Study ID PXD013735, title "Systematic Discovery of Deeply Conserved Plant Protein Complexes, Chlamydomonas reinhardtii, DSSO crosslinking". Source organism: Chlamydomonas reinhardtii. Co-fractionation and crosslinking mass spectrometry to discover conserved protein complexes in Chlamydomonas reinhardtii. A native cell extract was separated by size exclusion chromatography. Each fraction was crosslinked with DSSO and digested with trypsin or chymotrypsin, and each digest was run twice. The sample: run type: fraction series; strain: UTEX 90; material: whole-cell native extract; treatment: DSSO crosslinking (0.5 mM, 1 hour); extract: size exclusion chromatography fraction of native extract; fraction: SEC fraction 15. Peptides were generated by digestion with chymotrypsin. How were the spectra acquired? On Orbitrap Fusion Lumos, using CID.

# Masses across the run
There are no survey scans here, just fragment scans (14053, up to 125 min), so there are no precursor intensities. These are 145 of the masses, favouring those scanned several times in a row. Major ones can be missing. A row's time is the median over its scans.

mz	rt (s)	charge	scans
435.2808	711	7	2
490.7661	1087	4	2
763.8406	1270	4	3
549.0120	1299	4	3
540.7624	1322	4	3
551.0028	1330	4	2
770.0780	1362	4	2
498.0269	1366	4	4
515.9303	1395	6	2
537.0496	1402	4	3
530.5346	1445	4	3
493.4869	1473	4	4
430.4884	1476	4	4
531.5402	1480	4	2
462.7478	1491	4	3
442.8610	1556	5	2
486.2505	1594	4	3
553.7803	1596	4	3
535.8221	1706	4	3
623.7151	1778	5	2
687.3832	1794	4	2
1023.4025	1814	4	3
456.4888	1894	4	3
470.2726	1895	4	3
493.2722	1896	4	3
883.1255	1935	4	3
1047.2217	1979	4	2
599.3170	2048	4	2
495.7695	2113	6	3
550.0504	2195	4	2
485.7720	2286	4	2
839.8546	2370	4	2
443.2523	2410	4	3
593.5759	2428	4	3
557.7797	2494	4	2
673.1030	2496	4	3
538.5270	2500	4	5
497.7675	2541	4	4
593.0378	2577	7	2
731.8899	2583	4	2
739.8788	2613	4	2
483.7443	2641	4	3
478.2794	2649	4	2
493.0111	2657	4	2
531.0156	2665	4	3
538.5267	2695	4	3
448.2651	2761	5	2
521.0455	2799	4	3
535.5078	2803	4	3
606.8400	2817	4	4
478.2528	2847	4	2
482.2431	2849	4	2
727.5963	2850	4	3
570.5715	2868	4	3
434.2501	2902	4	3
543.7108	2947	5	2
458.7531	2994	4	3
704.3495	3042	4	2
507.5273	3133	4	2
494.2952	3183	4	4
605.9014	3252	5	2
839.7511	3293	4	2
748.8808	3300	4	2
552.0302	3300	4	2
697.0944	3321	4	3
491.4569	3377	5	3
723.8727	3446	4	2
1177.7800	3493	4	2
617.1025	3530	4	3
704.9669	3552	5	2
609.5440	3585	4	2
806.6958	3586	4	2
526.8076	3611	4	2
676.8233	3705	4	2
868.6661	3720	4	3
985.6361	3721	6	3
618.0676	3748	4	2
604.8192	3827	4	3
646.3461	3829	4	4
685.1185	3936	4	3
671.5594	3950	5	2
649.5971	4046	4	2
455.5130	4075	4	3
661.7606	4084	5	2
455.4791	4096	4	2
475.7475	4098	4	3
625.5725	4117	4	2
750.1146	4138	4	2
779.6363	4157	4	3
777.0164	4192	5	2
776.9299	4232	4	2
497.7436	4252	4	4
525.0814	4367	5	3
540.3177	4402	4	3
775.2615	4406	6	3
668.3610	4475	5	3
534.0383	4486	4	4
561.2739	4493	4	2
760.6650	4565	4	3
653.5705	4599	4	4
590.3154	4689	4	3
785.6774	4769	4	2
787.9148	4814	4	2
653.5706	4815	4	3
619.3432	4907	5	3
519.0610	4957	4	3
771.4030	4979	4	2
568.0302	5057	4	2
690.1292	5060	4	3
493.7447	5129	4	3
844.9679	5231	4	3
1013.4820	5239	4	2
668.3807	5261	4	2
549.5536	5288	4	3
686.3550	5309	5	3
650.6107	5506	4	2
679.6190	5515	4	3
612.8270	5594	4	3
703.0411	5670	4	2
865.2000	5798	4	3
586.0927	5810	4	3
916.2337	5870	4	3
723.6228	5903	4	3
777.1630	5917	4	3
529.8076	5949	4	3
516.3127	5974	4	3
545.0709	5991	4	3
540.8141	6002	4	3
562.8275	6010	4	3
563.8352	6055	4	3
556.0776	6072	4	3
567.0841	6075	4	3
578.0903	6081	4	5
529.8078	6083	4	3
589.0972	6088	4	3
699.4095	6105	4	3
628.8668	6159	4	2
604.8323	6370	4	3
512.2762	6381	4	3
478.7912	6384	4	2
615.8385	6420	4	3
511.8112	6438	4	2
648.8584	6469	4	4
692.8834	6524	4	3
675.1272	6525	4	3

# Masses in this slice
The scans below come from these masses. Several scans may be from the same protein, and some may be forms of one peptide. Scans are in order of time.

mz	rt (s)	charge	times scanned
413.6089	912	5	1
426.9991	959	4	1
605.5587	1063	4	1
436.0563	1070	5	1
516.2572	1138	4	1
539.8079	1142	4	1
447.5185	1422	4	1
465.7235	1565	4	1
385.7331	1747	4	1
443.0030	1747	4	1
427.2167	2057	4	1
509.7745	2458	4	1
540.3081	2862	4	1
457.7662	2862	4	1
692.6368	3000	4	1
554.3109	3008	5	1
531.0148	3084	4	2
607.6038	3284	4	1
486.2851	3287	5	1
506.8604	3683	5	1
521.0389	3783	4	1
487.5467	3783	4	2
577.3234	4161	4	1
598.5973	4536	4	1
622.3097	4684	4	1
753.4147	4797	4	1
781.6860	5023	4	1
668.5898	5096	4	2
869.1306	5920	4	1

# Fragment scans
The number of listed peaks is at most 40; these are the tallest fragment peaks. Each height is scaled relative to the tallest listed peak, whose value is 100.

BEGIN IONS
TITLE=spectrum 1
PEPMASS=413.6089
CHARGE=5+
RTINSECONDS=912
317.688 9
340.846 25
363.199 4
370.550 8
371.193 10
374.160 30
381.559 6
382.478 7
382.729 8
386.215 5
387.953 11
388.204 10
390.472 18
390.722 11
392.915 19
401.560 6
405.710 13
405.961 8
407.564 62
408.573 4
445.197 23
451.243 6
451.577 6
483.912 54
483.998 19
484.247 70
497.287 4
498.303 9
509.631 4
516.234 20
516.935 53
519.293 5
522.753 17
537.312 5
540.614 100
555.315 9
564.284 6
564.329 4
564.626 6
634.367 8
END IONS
Peptide: RC(+57.02)GAAVGTRDSDRERVKM (0.90)
Labelled peaks: 340.846 y8+++ | 374.160 b3 | 445.197 b4 | 483.912 y12+++ | 484.247 y12+++ M+1 | 516.234 b5 | 516.935 y13+++ | 522.753 b10++ | 540.614 y14+++

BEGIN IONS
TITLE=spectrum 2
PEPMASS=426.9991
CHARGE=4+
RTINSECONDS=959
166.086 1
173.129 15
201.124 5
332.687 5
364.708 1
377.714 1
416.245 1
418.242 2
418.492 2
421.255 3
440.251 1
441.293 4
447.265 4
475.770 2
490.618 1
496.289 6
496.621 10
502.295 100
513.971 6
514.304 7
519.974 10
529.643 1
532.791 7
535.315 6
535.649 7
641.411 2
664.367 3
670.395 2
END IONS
Peptide: TVGRVKNASKPSVSKF (0.90)
Labelled peaks: 166.086 y1 | 173.129 a2 | 201.124 b2 | 332.687 y6++ | 440.251 y8++ | 441.293 GRVK internal | 475.770 y9++ | 496.289 b5-NH3 | 502.295 y14+++ | 513.971 b15+++ | 514.304 b15+++ M+1 | 532.791 y10++ | 535.315 y15+++ | 535.649 y15+++ M+1 | 641.411 b6 | 664.367 y6

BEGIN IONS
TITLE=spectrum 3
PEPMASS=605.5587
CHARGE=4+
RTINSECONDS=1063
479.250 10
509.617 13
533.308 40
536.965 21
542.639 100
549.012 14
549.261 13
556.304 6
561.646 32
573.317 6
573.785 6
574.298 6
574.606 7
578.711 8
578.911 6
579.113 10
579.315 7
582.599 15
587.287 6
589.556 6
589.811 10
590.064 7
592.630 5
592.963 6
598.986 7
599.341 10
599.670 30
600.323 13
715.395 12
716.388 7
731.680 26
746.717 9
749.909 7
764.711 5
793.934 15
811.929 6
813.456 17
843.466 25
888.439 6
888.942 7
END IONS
Peptide: KPAM(+15.99)VTPGADC(+57.02)KNKAGPAKVAEY (0.60); something unlisted (0.40)
Labelled peaks: 479.250 y13+++ | 589.556 precursor-CH4SO++++ | 589.811 precursor-CH4SO++++ M+1 | 590.064 precursor-CH4SO++++ M+2 | 592.630 y17+++ | 592.963 y17+++ M+1 | 746.717 b22+++ | 888.439 y17++ | 888.942 y17++ M+1

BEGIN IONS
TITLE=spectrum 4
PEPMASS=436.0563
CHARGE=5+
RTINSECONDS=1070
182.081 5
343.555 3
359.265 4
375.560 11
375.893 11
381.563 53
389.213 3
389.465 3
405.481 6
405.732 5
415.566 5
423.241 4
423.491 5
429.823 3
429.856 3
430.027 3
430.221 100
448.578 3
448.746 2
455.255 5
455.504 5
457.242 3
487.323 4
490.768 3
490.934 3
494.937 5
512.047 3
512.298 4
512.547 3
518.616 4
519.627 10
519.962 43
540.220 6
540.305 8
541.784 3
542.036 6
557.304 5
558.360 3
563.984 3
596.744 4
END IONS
Peptide: GAKRGVPVKKPEDAGQAQVKL (0.55); something unlisted (0.45)
Labelled peaks: 359.265 y3 | 487.323 y4 | 540.305 b16+++ | 558.360 y5 | 563.984 b17+++

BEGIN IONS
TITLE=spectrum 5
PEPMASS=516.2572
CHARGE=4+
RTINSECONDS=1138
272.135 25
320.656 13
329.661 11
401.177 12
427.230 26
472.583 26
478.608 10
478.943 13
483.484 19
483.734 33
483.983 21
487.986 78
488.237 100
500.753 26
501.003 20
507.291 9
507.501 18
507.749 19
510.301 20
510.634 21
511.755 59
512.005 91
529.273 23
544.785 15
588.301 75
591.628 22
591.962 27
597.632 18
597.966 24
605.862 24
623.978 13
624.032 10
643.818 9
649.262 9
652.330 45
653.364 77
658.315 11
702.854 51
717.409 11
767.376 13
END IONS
Peptide: RDEKETQSARC(+57.02)GENLRL (0.90)
Labelled peaks: 272.135 b2 | 320.656 b5-H2O++ | 329.661 b5++ | 401.177 b3 | 488.237 EKET internal | 500.753 y8-NH3++ | 511.755 precursor-H2O++++ | 512.005 precursor-NH3++++ | 529.273 b4 | 544.785 y9++ | 588.301 y10++ | 597.632 y15+++ | 597.966 y15+++ M+1 | 643.818 y11-NH3++ | 652.330 y11++ | 658.315 b5 | 702.854 y12++ | 767.376 y13++

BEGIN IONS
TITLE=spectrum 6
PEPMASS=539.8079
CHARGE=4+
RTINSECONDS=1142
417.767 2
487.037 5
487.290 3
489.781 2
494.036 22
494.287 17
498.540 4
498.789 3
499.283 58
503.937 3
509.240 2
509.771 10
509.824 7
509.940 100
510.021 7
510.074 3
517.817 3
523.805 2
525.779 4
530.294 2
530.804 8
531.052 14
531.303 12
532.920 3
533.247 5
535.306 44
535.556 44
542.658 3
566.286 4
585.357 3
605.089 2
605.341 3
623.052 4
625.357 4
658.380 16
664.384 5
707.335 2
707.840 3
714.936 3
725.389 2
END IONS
Peptide: EC(+57.02)IKGHNSKLRKAAKGIVF (0.60); something unlisted (0.40)
Labelled peaks: 535.306 precursor-H2O++++ | 535.556 precursor-NH3++++ | 542.658 y15+++ | 585.357 y16+++ | 623.052 y17+++ | 664.384 b18+++ | 707.335 b6-H2O

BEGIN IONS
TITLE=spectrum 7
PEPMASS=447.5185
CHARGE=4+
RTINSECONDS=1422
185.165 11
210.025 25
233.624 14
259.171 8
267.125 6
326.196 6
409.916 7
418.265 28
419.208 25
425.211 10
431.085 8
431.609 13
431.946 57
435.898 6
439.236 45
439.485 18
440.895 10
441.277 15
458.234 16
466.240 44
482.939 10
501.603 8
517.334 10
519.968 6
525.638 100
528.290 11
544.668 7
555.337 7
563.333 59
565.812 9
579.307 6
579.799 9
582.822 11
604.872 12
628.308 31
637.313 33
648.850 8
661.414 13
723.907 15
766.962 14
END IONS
Peptide: VIKPGKGTKLGEIPNVH (0.99)
Labelled peaks: 185.165 a2 | 233.624 y4++ | 441.277 b13+++ | 466.240 y4 | 482.939 y14+++ | 525.638 y15+++ | 544.668 b16+++ | 563.333 y16+++ | 582.822 y11++ | 604.872 b12++ | 661.414 b13++ | 723.907 y14++ | 766.962 b15++

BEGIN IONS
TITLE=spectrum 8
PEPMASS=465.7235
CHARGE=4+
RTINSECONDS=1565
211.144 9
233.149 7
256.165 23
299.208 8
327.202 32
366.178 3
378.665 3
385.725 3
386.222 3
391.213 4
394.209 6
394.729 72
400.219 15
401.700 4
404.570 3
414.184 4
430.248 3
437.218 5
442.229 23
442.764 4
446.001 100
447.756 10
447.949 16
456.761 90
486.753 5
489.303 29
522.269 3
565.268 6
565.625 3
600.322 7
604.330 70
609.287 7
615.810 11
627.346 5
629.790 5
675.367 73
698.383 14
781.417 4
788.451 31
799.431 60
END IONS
Peptide: RGMGSLEAM(+15.99)AKGSETRY (0.60); something unlisted (0.40)
Labelled peaks: 366.178 b7++ | 401.700 b8++ | 565.268 y10++ | 629.790 y11++

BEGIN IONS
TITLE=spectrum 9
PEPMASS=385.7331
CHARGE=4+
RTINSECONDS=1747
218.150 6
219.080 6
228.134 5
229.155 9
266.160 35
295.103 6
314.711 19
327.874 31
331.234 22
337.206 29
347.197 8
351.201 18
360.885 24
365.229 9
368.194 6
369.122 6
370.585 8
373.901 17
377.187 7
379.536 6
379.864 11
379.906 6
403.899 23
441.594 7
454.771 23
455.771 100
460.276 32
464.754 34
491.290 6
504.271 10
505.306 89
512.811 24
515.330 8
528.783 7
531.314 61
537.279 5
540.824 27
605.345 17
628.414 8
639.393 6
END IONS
Peptide: KKKPLEDAVAELAK (0.90)
Labelled peaks: 218.150 y2 | 266.160 y5++ | 331.234 y3 | 337.206 b9+++ | 360.885 b10+++ | 403.899 b11+++ | 441.594 b12+++ | 455.771 b8++ | 460.276 y4 | 505.306 b9++ | 531.314 y5 | 540.824 b10++ | 605.345 b11++

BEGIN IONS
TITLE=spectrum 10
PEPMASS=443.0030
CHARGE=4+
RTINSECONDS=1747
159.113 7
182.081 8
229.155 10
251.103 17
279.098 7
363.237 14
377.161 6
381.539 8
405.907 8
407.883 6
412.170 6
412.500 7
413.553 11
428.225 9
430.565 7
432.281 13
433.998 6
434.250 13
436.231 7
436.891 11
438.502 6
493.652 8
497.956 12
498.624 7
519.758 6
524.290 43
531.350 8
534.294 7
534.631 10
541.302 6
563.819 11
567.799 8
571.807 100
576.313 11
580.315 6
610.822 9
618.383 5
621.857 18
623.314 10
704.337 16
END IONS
Peptide: RGDVVPKDVNASVATIK (0.90)
Labelled peaks: 413.553 b12+++ | 428.225 b4 | 432.281 y4 | 438.502 precursor-H2O++++ | 531.350 y5 | 567.799 b11-NH3++ | 576.313 b11++ | 610.822 b12-H2O++ | 618.383 y6 | 621.857 y12++

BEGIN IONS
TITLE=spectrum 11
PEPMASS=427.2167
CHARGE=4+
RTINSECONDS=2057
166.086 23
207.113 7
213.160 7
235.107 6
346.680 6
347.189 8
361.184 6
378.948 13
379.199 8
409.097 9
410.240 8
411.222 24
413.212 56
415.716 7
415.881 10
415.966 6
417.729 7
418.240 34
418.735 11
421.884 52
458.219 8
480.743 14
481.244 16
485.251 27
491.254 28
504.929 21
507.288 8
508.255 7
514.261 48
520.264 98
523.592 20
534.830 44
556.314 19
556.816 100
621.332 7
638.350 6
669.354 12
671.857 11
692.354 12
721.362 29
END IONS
Peptide: FSETGAGKHVPRC(+57.02)IF (0.95)
Labelled peaks: 166.086 y1 | 207.113 a2 | 235.107 b2 | 346.680 y5++ | 458.219 b9++ | 491.254 y13+++ | 514.261 b14+++ | 520.264 y14+++ | 621.332 y11++ | 671.857 y12++ | 692.354 y5

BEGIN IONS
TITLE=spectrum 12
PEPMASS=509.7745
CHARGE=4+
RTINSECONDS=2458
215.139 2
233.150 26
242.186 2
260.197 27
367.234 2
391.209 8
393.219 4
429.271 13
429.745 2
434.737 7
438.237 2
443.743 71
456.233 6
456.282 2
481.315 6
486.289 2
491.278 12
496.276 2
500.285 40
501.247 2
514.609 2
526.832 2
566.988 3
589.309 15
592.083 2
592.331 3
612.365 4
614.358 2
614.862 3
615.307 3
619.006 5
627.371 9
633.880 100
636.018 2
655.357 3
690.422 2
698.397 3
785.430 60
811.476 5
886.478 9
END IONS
Peptide: QRRKGTEVDIEDISKVY (0.70); something unlisted (0.30)
Labelled peaks: 438.237 b11+++ | 496.276 y4 | 592.331 b10++ | 619.006 b16+++

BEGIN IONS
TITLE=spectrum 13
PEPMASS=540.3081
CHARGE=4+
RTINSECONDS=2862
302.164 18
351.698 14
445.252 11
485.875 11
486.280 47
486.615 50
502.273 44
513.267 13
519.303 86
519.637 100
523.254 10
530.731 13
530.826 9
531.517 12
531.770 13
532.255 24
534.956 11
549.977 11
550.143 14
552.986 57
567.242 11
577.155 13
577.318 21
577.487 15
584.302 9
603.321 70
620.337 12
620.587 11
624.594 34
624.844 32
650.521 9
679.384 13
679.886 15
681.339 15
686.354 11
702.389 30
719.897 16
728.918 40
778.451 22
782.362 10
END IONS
Peptide: IKAAHPGLDVIAGNVVTGAQAR (0.60); something unlisted (0.40)
Labelled peaks: 302.164 y6++ | 351.698 y7++ | 445.252 y4 | 486.280 b15+++ | 486.615 b15+++ M+1 | 502.273 y5 | 519.303 b16+++ | 519.637 b16+++ M+1 | 552.986 b17+++ | 603.321 y6 | 679.384 b14++ | 679.886 b14++ M+1 | 702.389 y7 | 728.918 b15++ | 778.451 b16++

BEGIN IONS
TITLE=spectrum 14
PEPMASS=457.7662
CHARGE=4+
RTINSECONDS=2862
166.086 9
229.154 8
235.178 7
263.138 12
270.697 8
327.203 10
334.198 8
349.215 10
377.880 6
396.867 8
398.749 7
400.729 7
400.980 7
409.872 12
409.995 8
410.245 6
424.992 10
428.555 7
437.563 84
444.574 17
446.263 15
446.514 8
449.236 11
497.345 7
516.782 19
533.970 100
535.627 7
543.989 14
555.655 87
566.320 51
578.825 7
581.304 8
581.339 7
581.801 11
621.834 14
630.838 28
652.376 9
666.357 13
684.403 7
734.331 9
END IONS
Peptide: IKGVVAEVIHDPGRGAPL (0.90)
Labelled peaks: 229.154 y2 | 327.203 GVVA internal | 334.198 y7++ | 349.215 b7++ | 377.880 y11+++ | 398.749 b8++ | 444.574 y13+++ | 497.345 b5 | 516.782 y10++ | 533.970 b16+++ | 566.320 y11++ | 581.339 b11++ | 621.834 y12-H2O++ | 630.838 y12++ | 666.357 y13++

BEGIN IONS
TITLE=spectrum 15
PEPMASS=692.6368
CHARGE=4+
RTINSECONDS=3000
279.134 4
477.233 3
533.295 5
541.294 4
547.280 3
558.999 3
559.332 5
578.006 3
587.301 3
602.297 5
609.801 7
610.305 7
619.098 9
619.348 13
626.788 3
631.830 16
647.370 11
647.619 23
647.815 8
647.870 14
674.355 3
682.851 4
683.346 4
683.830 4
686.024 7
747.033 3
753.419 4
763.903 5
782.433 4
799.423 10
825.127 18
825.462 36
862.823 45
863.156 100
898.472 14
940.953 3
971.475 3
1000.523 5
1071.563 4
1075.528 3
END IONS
Peptide: KAKRHTPGFIVTPAVAGPNDTVSKLY (0.60); something unlisted (0.40)
Labelled peaks: 547.280 y10++ | 558.999 b16+++ | 559.332 b16+++ M+1 | 578.006 b17+++ | 753.419 b22+++ | 782.433 b23+++ | 825.127 b24+++ | 825.462 b24+++ M+1 | 862.823 b25+++ | 863.156 b25+++ M+1

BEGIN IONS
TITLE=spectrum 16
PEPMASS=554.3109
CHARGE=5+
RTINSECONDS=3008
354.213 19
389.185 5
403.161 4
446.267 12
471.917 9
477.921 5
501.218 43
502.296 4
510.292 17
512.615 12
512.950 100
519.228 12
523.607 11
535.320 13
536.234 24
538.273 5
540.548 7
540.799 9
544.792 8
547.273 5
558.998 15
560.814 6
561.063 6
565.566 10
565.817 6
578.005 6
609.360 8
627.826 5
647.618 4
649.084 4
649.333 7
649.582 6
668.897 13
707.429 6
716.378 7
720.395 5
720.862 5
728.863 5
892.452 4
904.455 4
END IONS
Peptide: KAKRHTPGFIVTPAVAGPNDTVSKLY (0.90)
Labelled peaks: 446.267 b12+++ | 502.296 b14+++ | 510.292 y4 | 535.320 b15+++ | 538.273 y10-H2O++ | 558.998 b16+++ | 578.005 b17+++ | 609.360 y5 | 668.897 b12++ | 716.378 y14++ | 720.395 b21+++

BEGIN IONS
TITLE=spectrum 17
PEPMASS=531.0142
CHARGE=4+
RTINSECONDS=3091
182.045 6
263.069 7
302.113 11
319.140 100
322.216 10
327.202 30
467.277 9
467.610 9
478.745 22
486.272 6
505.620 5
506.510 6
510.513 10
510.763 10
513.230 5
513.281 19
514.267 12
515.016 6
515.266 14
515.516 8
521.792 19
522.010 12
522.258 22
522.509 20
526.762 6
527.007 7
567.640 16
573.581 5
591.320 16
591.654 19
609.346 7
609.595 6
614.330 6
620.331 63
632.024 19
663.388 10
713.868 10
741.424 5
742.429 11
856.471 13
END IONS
Peptide: DM(+15.99)SAADDFLNRPEVRKQL (0.90)
Labelled peaks: 263.069 b2 | 322.216 y5++ | 467.277 y11+++ | 467.610 y11+++ M+1 | 505.620 y12+++ | 515.016 precursor-CH4SO++++ | 515.266 precursor-CH4SO++++ M+1 | 515.516 precursor-CH4SO++++ M+2 | 526.762 precursor-NH3++++ | 567.640 y14+++ | 591.320 y15+++ | 591.654 y15+++ M+1 | 620.331 y16+++

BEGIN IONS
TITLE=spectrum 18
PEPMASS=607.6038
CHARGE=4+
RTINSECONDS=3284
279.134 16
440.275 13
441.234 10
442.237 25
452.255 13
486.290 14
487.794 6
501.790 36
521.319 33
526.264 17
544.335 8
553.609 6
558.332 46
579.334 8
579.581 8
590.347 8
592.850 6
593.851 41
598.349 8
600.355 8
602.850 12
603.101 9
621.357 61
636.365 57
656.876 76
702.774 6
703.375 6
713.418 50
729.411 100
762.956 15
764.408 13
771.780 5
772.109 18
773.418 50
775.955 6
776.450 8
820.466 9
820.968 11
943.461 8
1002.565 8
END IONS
Peptide: IKAAHPGLDVIAGNVVTGAQARRL (0.90)
Labelled peaks: 452.255 b9++ | 486.290 y9++ | 501.790 b10++ | 521.319 b5 | 558.332 b11++ | 579.334 y23++++ | 579.581 y23++++ M+1 | 592.850 y11++ | 593.851 b12++ | 603.101 precursor-H2O++++ | 621.357 y12++ | 636.365 y19+++ | 656.876 y13++ | 713.418 y14++ | 729.411 y22+++ | 762.956 y15++ | 772.109 y23+++ | 820.466 y16++ | 820.968 y16++ M+1 | 1002.565 b10

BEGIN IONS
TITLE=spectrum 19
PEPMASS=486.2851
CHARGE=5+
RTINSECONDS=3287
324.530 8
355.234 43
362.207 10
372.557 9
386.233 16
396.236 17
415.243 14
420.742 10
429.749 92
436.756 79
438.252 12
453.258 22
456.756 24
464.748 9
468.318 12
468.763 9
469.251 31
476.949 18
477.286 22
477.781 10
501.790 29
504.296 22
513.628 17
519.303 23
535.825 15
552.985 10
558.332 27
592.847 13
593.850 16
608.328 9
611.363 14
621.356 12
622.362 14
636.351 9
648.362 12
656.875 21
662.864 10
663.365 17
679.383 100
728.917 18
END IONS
Same neutral mass as scan 18, in a different charge state and at about the same time. Shared peaks include scan 18's b10++, b11++, b12++, y11++, y12++ and y13++.
Peptide: IKAAHPGLDVIAGNVVTGAQARRL (0.90)
Labelled peaks: 324.530 y9+++ | 372.557 b11+++ | 386.233 y7++ | 396.236 b12+++ | 415.243 b13+++ | 436.756 y8++ | 438.252 y13+++ | 453.258 b14+++ | 477.286 y9-H2O++ | 477.781 y9-NH3++ | 501.790 b10++ | 504.296 b5-NH3 | 519.303 b16+++ | 535.825 y10++ | 552.985 b17+++ | 558.332 b11++ | 592.847 y11++ | 593.850 b12++ | 621.356 y12++ | 622.362 b13++ | 648.362 y13-NH3++ | 656.875 y13++ | 679.383 b14++ | 728.917 b15++

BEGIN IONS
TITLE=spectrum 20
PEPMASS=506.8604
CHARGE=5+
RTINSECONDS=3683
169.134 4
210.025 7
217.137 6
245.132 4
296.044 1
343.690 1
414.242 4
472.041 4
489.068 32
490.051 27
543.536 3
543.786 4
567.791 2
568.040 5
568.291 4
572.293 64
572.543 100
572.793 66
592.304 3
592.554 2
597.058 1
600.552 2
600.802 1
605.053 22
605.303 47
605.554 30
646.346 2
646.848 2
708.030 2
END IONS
Peptide: IMDTNEEERVKGITVEVGRAHF (0.60); something unlisted (0.40)
Labelled peaks: 217.137 a2 | 245.132 b2 | 343.690 y6++

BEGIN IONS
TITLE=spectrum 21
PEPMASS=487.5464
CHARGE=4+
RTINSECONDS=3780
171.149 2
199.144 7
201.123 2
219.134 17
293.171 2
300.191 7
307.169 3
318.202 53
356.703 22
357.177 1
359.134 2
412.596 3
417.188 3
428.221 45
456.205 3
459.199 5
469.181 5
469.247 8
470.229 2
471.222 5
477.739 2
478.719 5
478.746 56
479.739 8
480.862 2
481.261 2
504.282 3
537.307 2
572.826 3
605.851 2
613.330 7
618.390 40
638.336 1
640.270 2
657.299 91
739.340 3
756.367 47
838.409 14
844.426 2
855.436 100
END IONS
Peptide: not identified

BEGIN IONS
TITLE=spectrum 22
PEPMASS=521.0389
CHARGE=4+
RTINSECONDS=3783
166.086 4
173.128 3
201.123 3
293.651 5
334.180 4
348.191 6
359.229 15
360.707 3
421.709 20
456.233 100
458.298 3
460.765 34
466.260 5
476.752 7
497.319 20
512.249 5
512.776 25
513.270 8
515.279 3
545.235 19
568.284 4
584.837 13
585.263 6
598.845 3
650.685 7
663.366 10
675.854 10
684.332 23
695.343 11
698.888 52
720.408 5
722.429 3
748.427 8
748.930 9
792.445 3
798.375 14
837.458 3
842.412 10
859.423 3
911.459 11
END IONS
Peptide: DRQVSVDLPDQKGRLEIL (0.60); something unlisted (0.40)
Labelled peaks: 293.651 b5++ | 334.180 b6-H2O++ | 466.260 y12+++ | 568.284 b5-H2O | 584.837 y10++ | 650.685 b17+++ | 698.888 y12++ | 748.427 y13++ | 748.930 y13++ M+1

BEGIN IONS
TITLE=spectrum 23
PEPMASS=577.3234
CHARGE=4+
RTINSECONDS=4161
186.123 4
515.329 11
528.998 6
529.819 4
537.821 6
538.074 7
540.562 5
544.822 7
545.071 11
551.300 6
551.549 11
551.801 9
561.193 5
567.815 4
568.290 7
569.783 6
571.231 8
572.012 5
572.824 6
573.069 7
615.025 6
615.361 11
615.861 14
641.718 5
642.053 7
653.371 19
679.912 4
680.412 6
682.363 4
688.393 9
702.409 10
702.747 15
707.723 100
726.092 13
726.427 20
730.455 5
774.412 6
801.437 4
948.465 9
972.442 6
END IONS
Peptide: GKYDEELIKTAGTVASKGRGIL (0.90)
Labelled peaks: 186.123 b2 | 515.329 y5 | 528.998 y16+++ | 529.819 y11++ | 572.012 y17+++ | 572.824 precursor-H2O++++ | 573.069 precursor-NH3++++ | 615.025 y18+++ | 615.361 y18+++ M+1 | 615.861 y13++ | 653.371 y19+++ | 679.912 y14++ | 680.412 y14++ M+1 | 707.723 y20+++ | 730.455 y7 | 948.465 b8

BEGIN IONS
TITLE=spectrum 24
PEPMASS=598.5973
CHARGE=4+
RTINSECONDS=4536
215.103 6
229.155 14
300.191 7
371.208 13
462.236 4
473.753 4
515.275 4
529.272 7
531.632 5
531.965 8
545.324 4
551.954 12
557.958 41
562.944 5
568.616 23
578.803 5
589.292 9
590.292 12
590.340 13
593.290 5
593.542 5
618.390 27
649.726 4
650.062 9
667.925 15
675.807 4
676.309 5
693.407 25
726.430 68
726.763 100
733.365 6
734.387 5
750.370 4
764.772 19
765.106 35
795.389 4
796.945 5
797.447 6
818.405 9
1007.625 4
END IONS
Peptide: VDVMKEQNIVPGIKVDKGLVPL (0.90)
Labelled peaks: 215.103 b2 | 229.155 y2 | 529.272 b9++ | 578.803 b10++ | 618.390 y12++ | 649.726 y18+++ | 650.062 y18+++ M+1 | 667.925 y13++ | 693.407 y19+++ | 726.430 y20+++ | 726.763 y20+++ M+1 | 764.772 y21+++ | 765.106 y21+++ M+1

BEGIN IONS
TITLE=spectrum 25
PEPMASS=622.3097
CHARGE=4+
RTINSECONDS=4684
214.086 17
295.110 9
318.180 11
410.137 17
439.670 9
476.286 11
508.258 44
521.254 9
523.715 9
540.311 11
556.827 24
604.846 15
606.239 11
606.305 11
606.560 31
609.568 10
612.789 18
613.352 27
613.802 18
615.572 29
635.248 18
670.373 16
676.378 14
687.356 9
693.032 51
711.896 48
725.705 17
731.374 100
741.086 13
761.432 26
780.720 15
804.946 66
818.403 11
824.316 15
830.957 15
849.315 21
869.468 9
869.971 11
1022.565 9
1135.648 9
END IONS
Peptide: FM(+15.99)DPQNESVAEQLREKVRFF (0.90)
Labelled peaks: 295.110 b2 | 410.137 b3 | 606.305 precursor-CH4SO++++ | 606.560 precursor-CH4SO++++ M+1 | 635.248 b5 | 676.378 y10++ | 693.032 y17+++ | 711.896 y11++ | 731.374 y18+++ | 761.432 y12++ | 804.946 y13++ | 869.468 y14++ | 869.971 y14++ M+1

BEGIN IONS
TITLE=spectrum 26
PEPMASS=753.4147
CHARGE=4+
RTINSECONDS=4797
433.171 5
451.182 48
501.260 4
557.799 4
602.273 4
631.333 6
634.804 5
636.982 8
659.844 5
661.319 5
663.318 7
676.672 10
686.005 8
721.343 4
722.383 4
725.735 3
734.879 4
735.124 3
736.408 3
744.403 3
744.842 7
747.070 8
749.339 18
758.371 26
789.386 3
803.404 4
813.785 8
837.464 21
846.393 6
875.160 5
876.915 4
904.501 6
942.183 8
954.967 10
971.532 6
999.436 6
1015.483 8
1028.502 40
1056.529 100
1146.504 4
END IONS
Peptide: VSNSIAGSVIGKAGANIEQLQRSSGARVQL (0.60); something unlisted (0.40)
Labelled peaks: 736.408 y13++ | 813.785 y24+++ | 837.464 y25+++ | 875.160 y26+++ | 942.183 y28+++

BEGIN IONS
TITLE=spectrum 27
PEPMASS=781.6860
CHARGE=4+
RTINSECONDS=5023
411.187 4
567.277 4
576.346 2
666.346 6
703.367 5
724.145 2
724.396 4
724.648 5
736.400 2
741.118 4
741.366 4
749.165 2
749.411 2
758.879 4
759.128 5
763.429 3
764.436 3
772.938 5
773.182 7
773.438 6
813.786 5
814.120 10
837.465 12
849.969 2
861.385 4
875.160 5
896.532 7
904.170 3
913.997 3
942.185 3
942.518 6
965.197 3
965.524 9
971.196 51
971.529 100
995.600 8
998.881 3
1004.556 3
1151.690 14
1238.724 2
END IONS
Peptide: LVSNSIAGSVIGKAGANIEQLQRSSGARVQL (0.90)
Labelled peaks: 724.396 b8-H2O | 736.400 y13++ | 813.786 y24+++ | 814.120 y24+++ M+1 | 837.465 y25+++ | 849.969 y15++ | 875.160 y26+++ | 904.170 y27+++ | 913.997 y17++ | 942.185 y28+++ | 942.518 y28+++ M+1 | 971.196 y29+++ | 971.529 y29+++ M+1 | 1004.556 y19-H2O++

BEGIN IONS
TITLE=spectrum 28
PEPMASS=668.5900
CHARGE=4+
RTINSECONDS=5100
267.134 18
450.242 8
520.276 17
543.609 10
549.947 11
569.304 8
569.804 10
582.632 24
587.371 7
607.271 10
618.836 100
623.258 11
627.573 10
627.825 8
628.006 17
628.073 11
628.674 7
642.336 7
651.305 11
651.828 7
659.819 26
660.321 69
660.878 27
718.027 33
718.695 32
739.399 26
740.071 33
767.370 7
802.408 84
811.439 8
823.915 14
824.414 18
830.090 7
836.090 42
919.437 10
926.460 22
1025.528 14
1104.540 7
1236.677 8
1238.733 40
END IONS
Peptide: C(+57.02)GKC(+57.02)RQIGPFLDTLVDKYPGVTF (0.90)
Labelled peaks: 267.134 y2 | 520.276 y5 | 569.804 y10++ | 582.632 b15+++ | 718.027 b18+++ | 767.370 b13++ | 802.408 b21+++ | 811.439 y7 | 823.915 b14++ | 824.414 b14++ M+1 | 836.090 b22+++ | 926.460 y8 | 1025.528 y9

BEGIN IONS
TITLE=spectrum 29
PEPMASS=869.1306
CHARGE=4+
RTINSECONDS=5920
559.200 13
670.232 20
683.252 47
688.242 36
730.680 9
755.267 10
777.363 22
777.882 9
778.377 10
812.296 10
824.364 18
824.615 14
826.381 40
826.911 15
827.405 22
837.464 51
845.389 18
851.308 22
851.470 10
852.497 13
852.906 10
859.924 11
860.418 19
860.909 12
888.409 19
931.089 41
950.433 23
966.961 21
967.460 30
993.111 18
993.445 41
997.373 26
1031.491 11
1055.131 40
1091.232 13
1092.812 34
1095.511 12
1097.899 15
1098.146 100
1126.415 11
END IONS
Peptide: SEAREDLAALEKDFEEVGAESAEGAGEGEGEEY (0.90)
Labelled peaks: 683.252 y6 | 730.680 b20+++ | 812.296 y7 | 826.381 b23+++ | 845.389 b24+++ | 851.308 y8-H2O | 852.906 b15++ | 931.089 b27+++ | 966.961 b17++ | 967.460 b17++ M+1 | 993.111 b29+++ | 993.445 b29+++ M+1 | 997.373 y10 | 1055.131 b31+++ | 1095.511 b20++ | 1098.146 b32+++ | 1126.415 y11

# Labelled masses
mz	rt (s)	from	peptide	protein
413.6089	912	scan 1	RC(+57.02)GAAVGTRDSDRERVKM	Inosine-5'-monophosphate dehydrogenase (A8JAP7)
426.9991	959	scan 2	TVGRVKNASKPSVSKF	Ribosomal eL28/Mak16 domain-containing protein (A0A2K3D7C4)
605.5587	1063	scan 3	KPAM(+15.99)VTPGADC(+57.02)KNKAGPAKVAEY (uncertain)	ALDCHL, if the peptide is right
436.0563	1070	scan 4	GAKRGVPVKKPEDAGQAQVKL (uncertain)	K Homology domain-containing protein (A8J3F8), if the peptide is right
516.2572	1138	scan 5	RDEKETQSARC(+57.02)GENLRL	Tr-type G domain-containing protein (A0A2K3DPW5)
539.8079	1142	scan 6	EC(+57.02)IKGHNSKLRKAAKGIVF (uncertain)	Ribosomal eL28/Mak16 domain-containing protein (A0A2K3D7C4), if the peptide is right
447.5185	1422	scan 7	VIKPGKGTKLGEIPNVH	DEK-C domain-containing protein (A8JH97)
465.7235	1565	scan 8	RGMGSLEAM(+15.99)AKGSETRY (uncertain)	Inosine-5'-monophosphate dehydrogenase (A8JAP7), if the peptide is right
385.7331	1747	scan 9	KKKPLEDAVAELAK	thioredoxin-dependent peroxiredoxin (A0A2K3CRX7)
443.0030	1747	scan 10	RGDVVPKDVNASVATIK	TUBA2 (or a close relative)
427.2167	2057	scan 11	FSETGAGKHVPRC(+57.02)IF	TUBA2 (or a close relative)
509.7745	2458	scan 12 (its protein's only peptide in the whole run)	QRRKGTEVDIEDISKVY (uncertain)	RuvB-like helicase (A8II71), if the peptide is right (rests on one peptide)
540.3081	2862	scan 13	IKAAHPGLDVIAGNVVTGAQAR (uncertain)	Inosine-5'-monophosphate dehydrogenase (A8JAP7), if the peptide is right
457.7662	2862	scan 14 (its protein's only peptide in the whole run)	IKGVVAEVIHDPGRGAPL	Uncharacterized protein (A0A2K3D552) (rests on one peptide)
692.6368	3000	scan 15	KAKRHTPGFIVTPAVAGPNDTVSKLY (uncertain)	Inosine-5'-monophosphate dehydrogenase (A8JAP7), if the peptide is right
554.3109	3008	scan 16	KAKRHTPGFIVTPAVAGPNDTVSKLY	Inosine-5'-monophosphate dehydrogenase (A8JAP7)
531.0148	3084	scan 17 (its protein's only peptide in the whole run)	DM(+15.99)SAADDFLNRPEVRKQL	Carboxypeptidase (A8J1Y2) (rests on one peptide)
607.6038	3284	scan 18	IKAAHPGLDVIAGNVVTGAQARRL	Inosine-5'-monophosphate dehydrogenase (A8JAP7)
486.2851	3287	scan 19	IKAAHPGLDVIAGNVVTGAQARRL	Inosine-5'-monophosphate dehydrogenase (A8JAP7)
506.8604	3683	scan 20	IMDTNEEERVKGITVEVGRAHF (uncertain)	Tr-type G domain-containing protein (A0A2K3DPW5), if the peptide is right
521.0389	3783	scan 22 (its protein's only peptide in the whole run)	DRQVSVDLPDQKGRLEIL (uncertain)	AAA+ ATPase domain-containing protein (A8J6C7), if the peptide is right (rests on one peptide)
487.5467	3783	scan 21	unknown	-
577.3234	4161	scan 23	GKYDEELIKTAGTVASKGRGIL	ALDCHL
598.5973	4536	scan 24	VDVMKEQNIVPGIKVDKGLVPL	ALDCHL
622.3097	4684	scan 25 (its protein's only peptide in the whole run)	FM(+15.99)DPQNESVAEQLREKVRFF	Uncharacterized protein (A8ILP2) (rests on one peptide)
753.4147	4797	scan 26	VSNSIAGSVIGKAGANIEQLQRSSGARVQL (uncertain)	K Homology domain-containing protein (A8J3F8), if the peptide is right
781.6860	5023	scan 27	LVSNSIAGSVIGKAGANIEQLQRSSGARVQL	K Homology domain-containing protein (A8J3F8)
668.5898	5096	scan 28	C(+57.02)GKC(+57.02)RQIGPFLDTLVDKYPGVTF	thioredoxin-dependent peroxiredoxin (A0A2K3CRX7)
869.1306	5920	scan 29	SEAREDLAALEKDFEEVGAESAEGAGEGEGEEY	TUBA2 (or a close relative)

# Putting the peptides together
- Scans 1, 16, 18 and 19: 3 peptides of Inosine-5'-monophosphate dehydrogenase (CHLRE_14g614300v5, A8JAP7). These scans cover residues 101-126, 239-256 and 285-308 of its 507 residues. Scans 8, 13 and 15 may belong here too.
- Scans 9 and 28: 2 peptides of thioredoxin-dependent peroxiredoxin (CHLRE_17g743897v5, A0A2K3CRX7). These scans cover residues 310-332 and 374-387 of its 387 residues.
- Scans 10, 11 and 29: 3 peptides of Tubulin alpha-2 chain (TUBA2, P09205). These scans cover residues 53-67, 320-336 and 419-451 of its 451 residues. Each could also come from a close relative.
- Scans 23 and 24: 2 peptides of Fructose-bisphosphate aldolase 1, chloroplastic (ALDCHL, Q42690). These scans cover residues 28-49 and 112-133 of its 377 residues. Scan 3 may belong here too.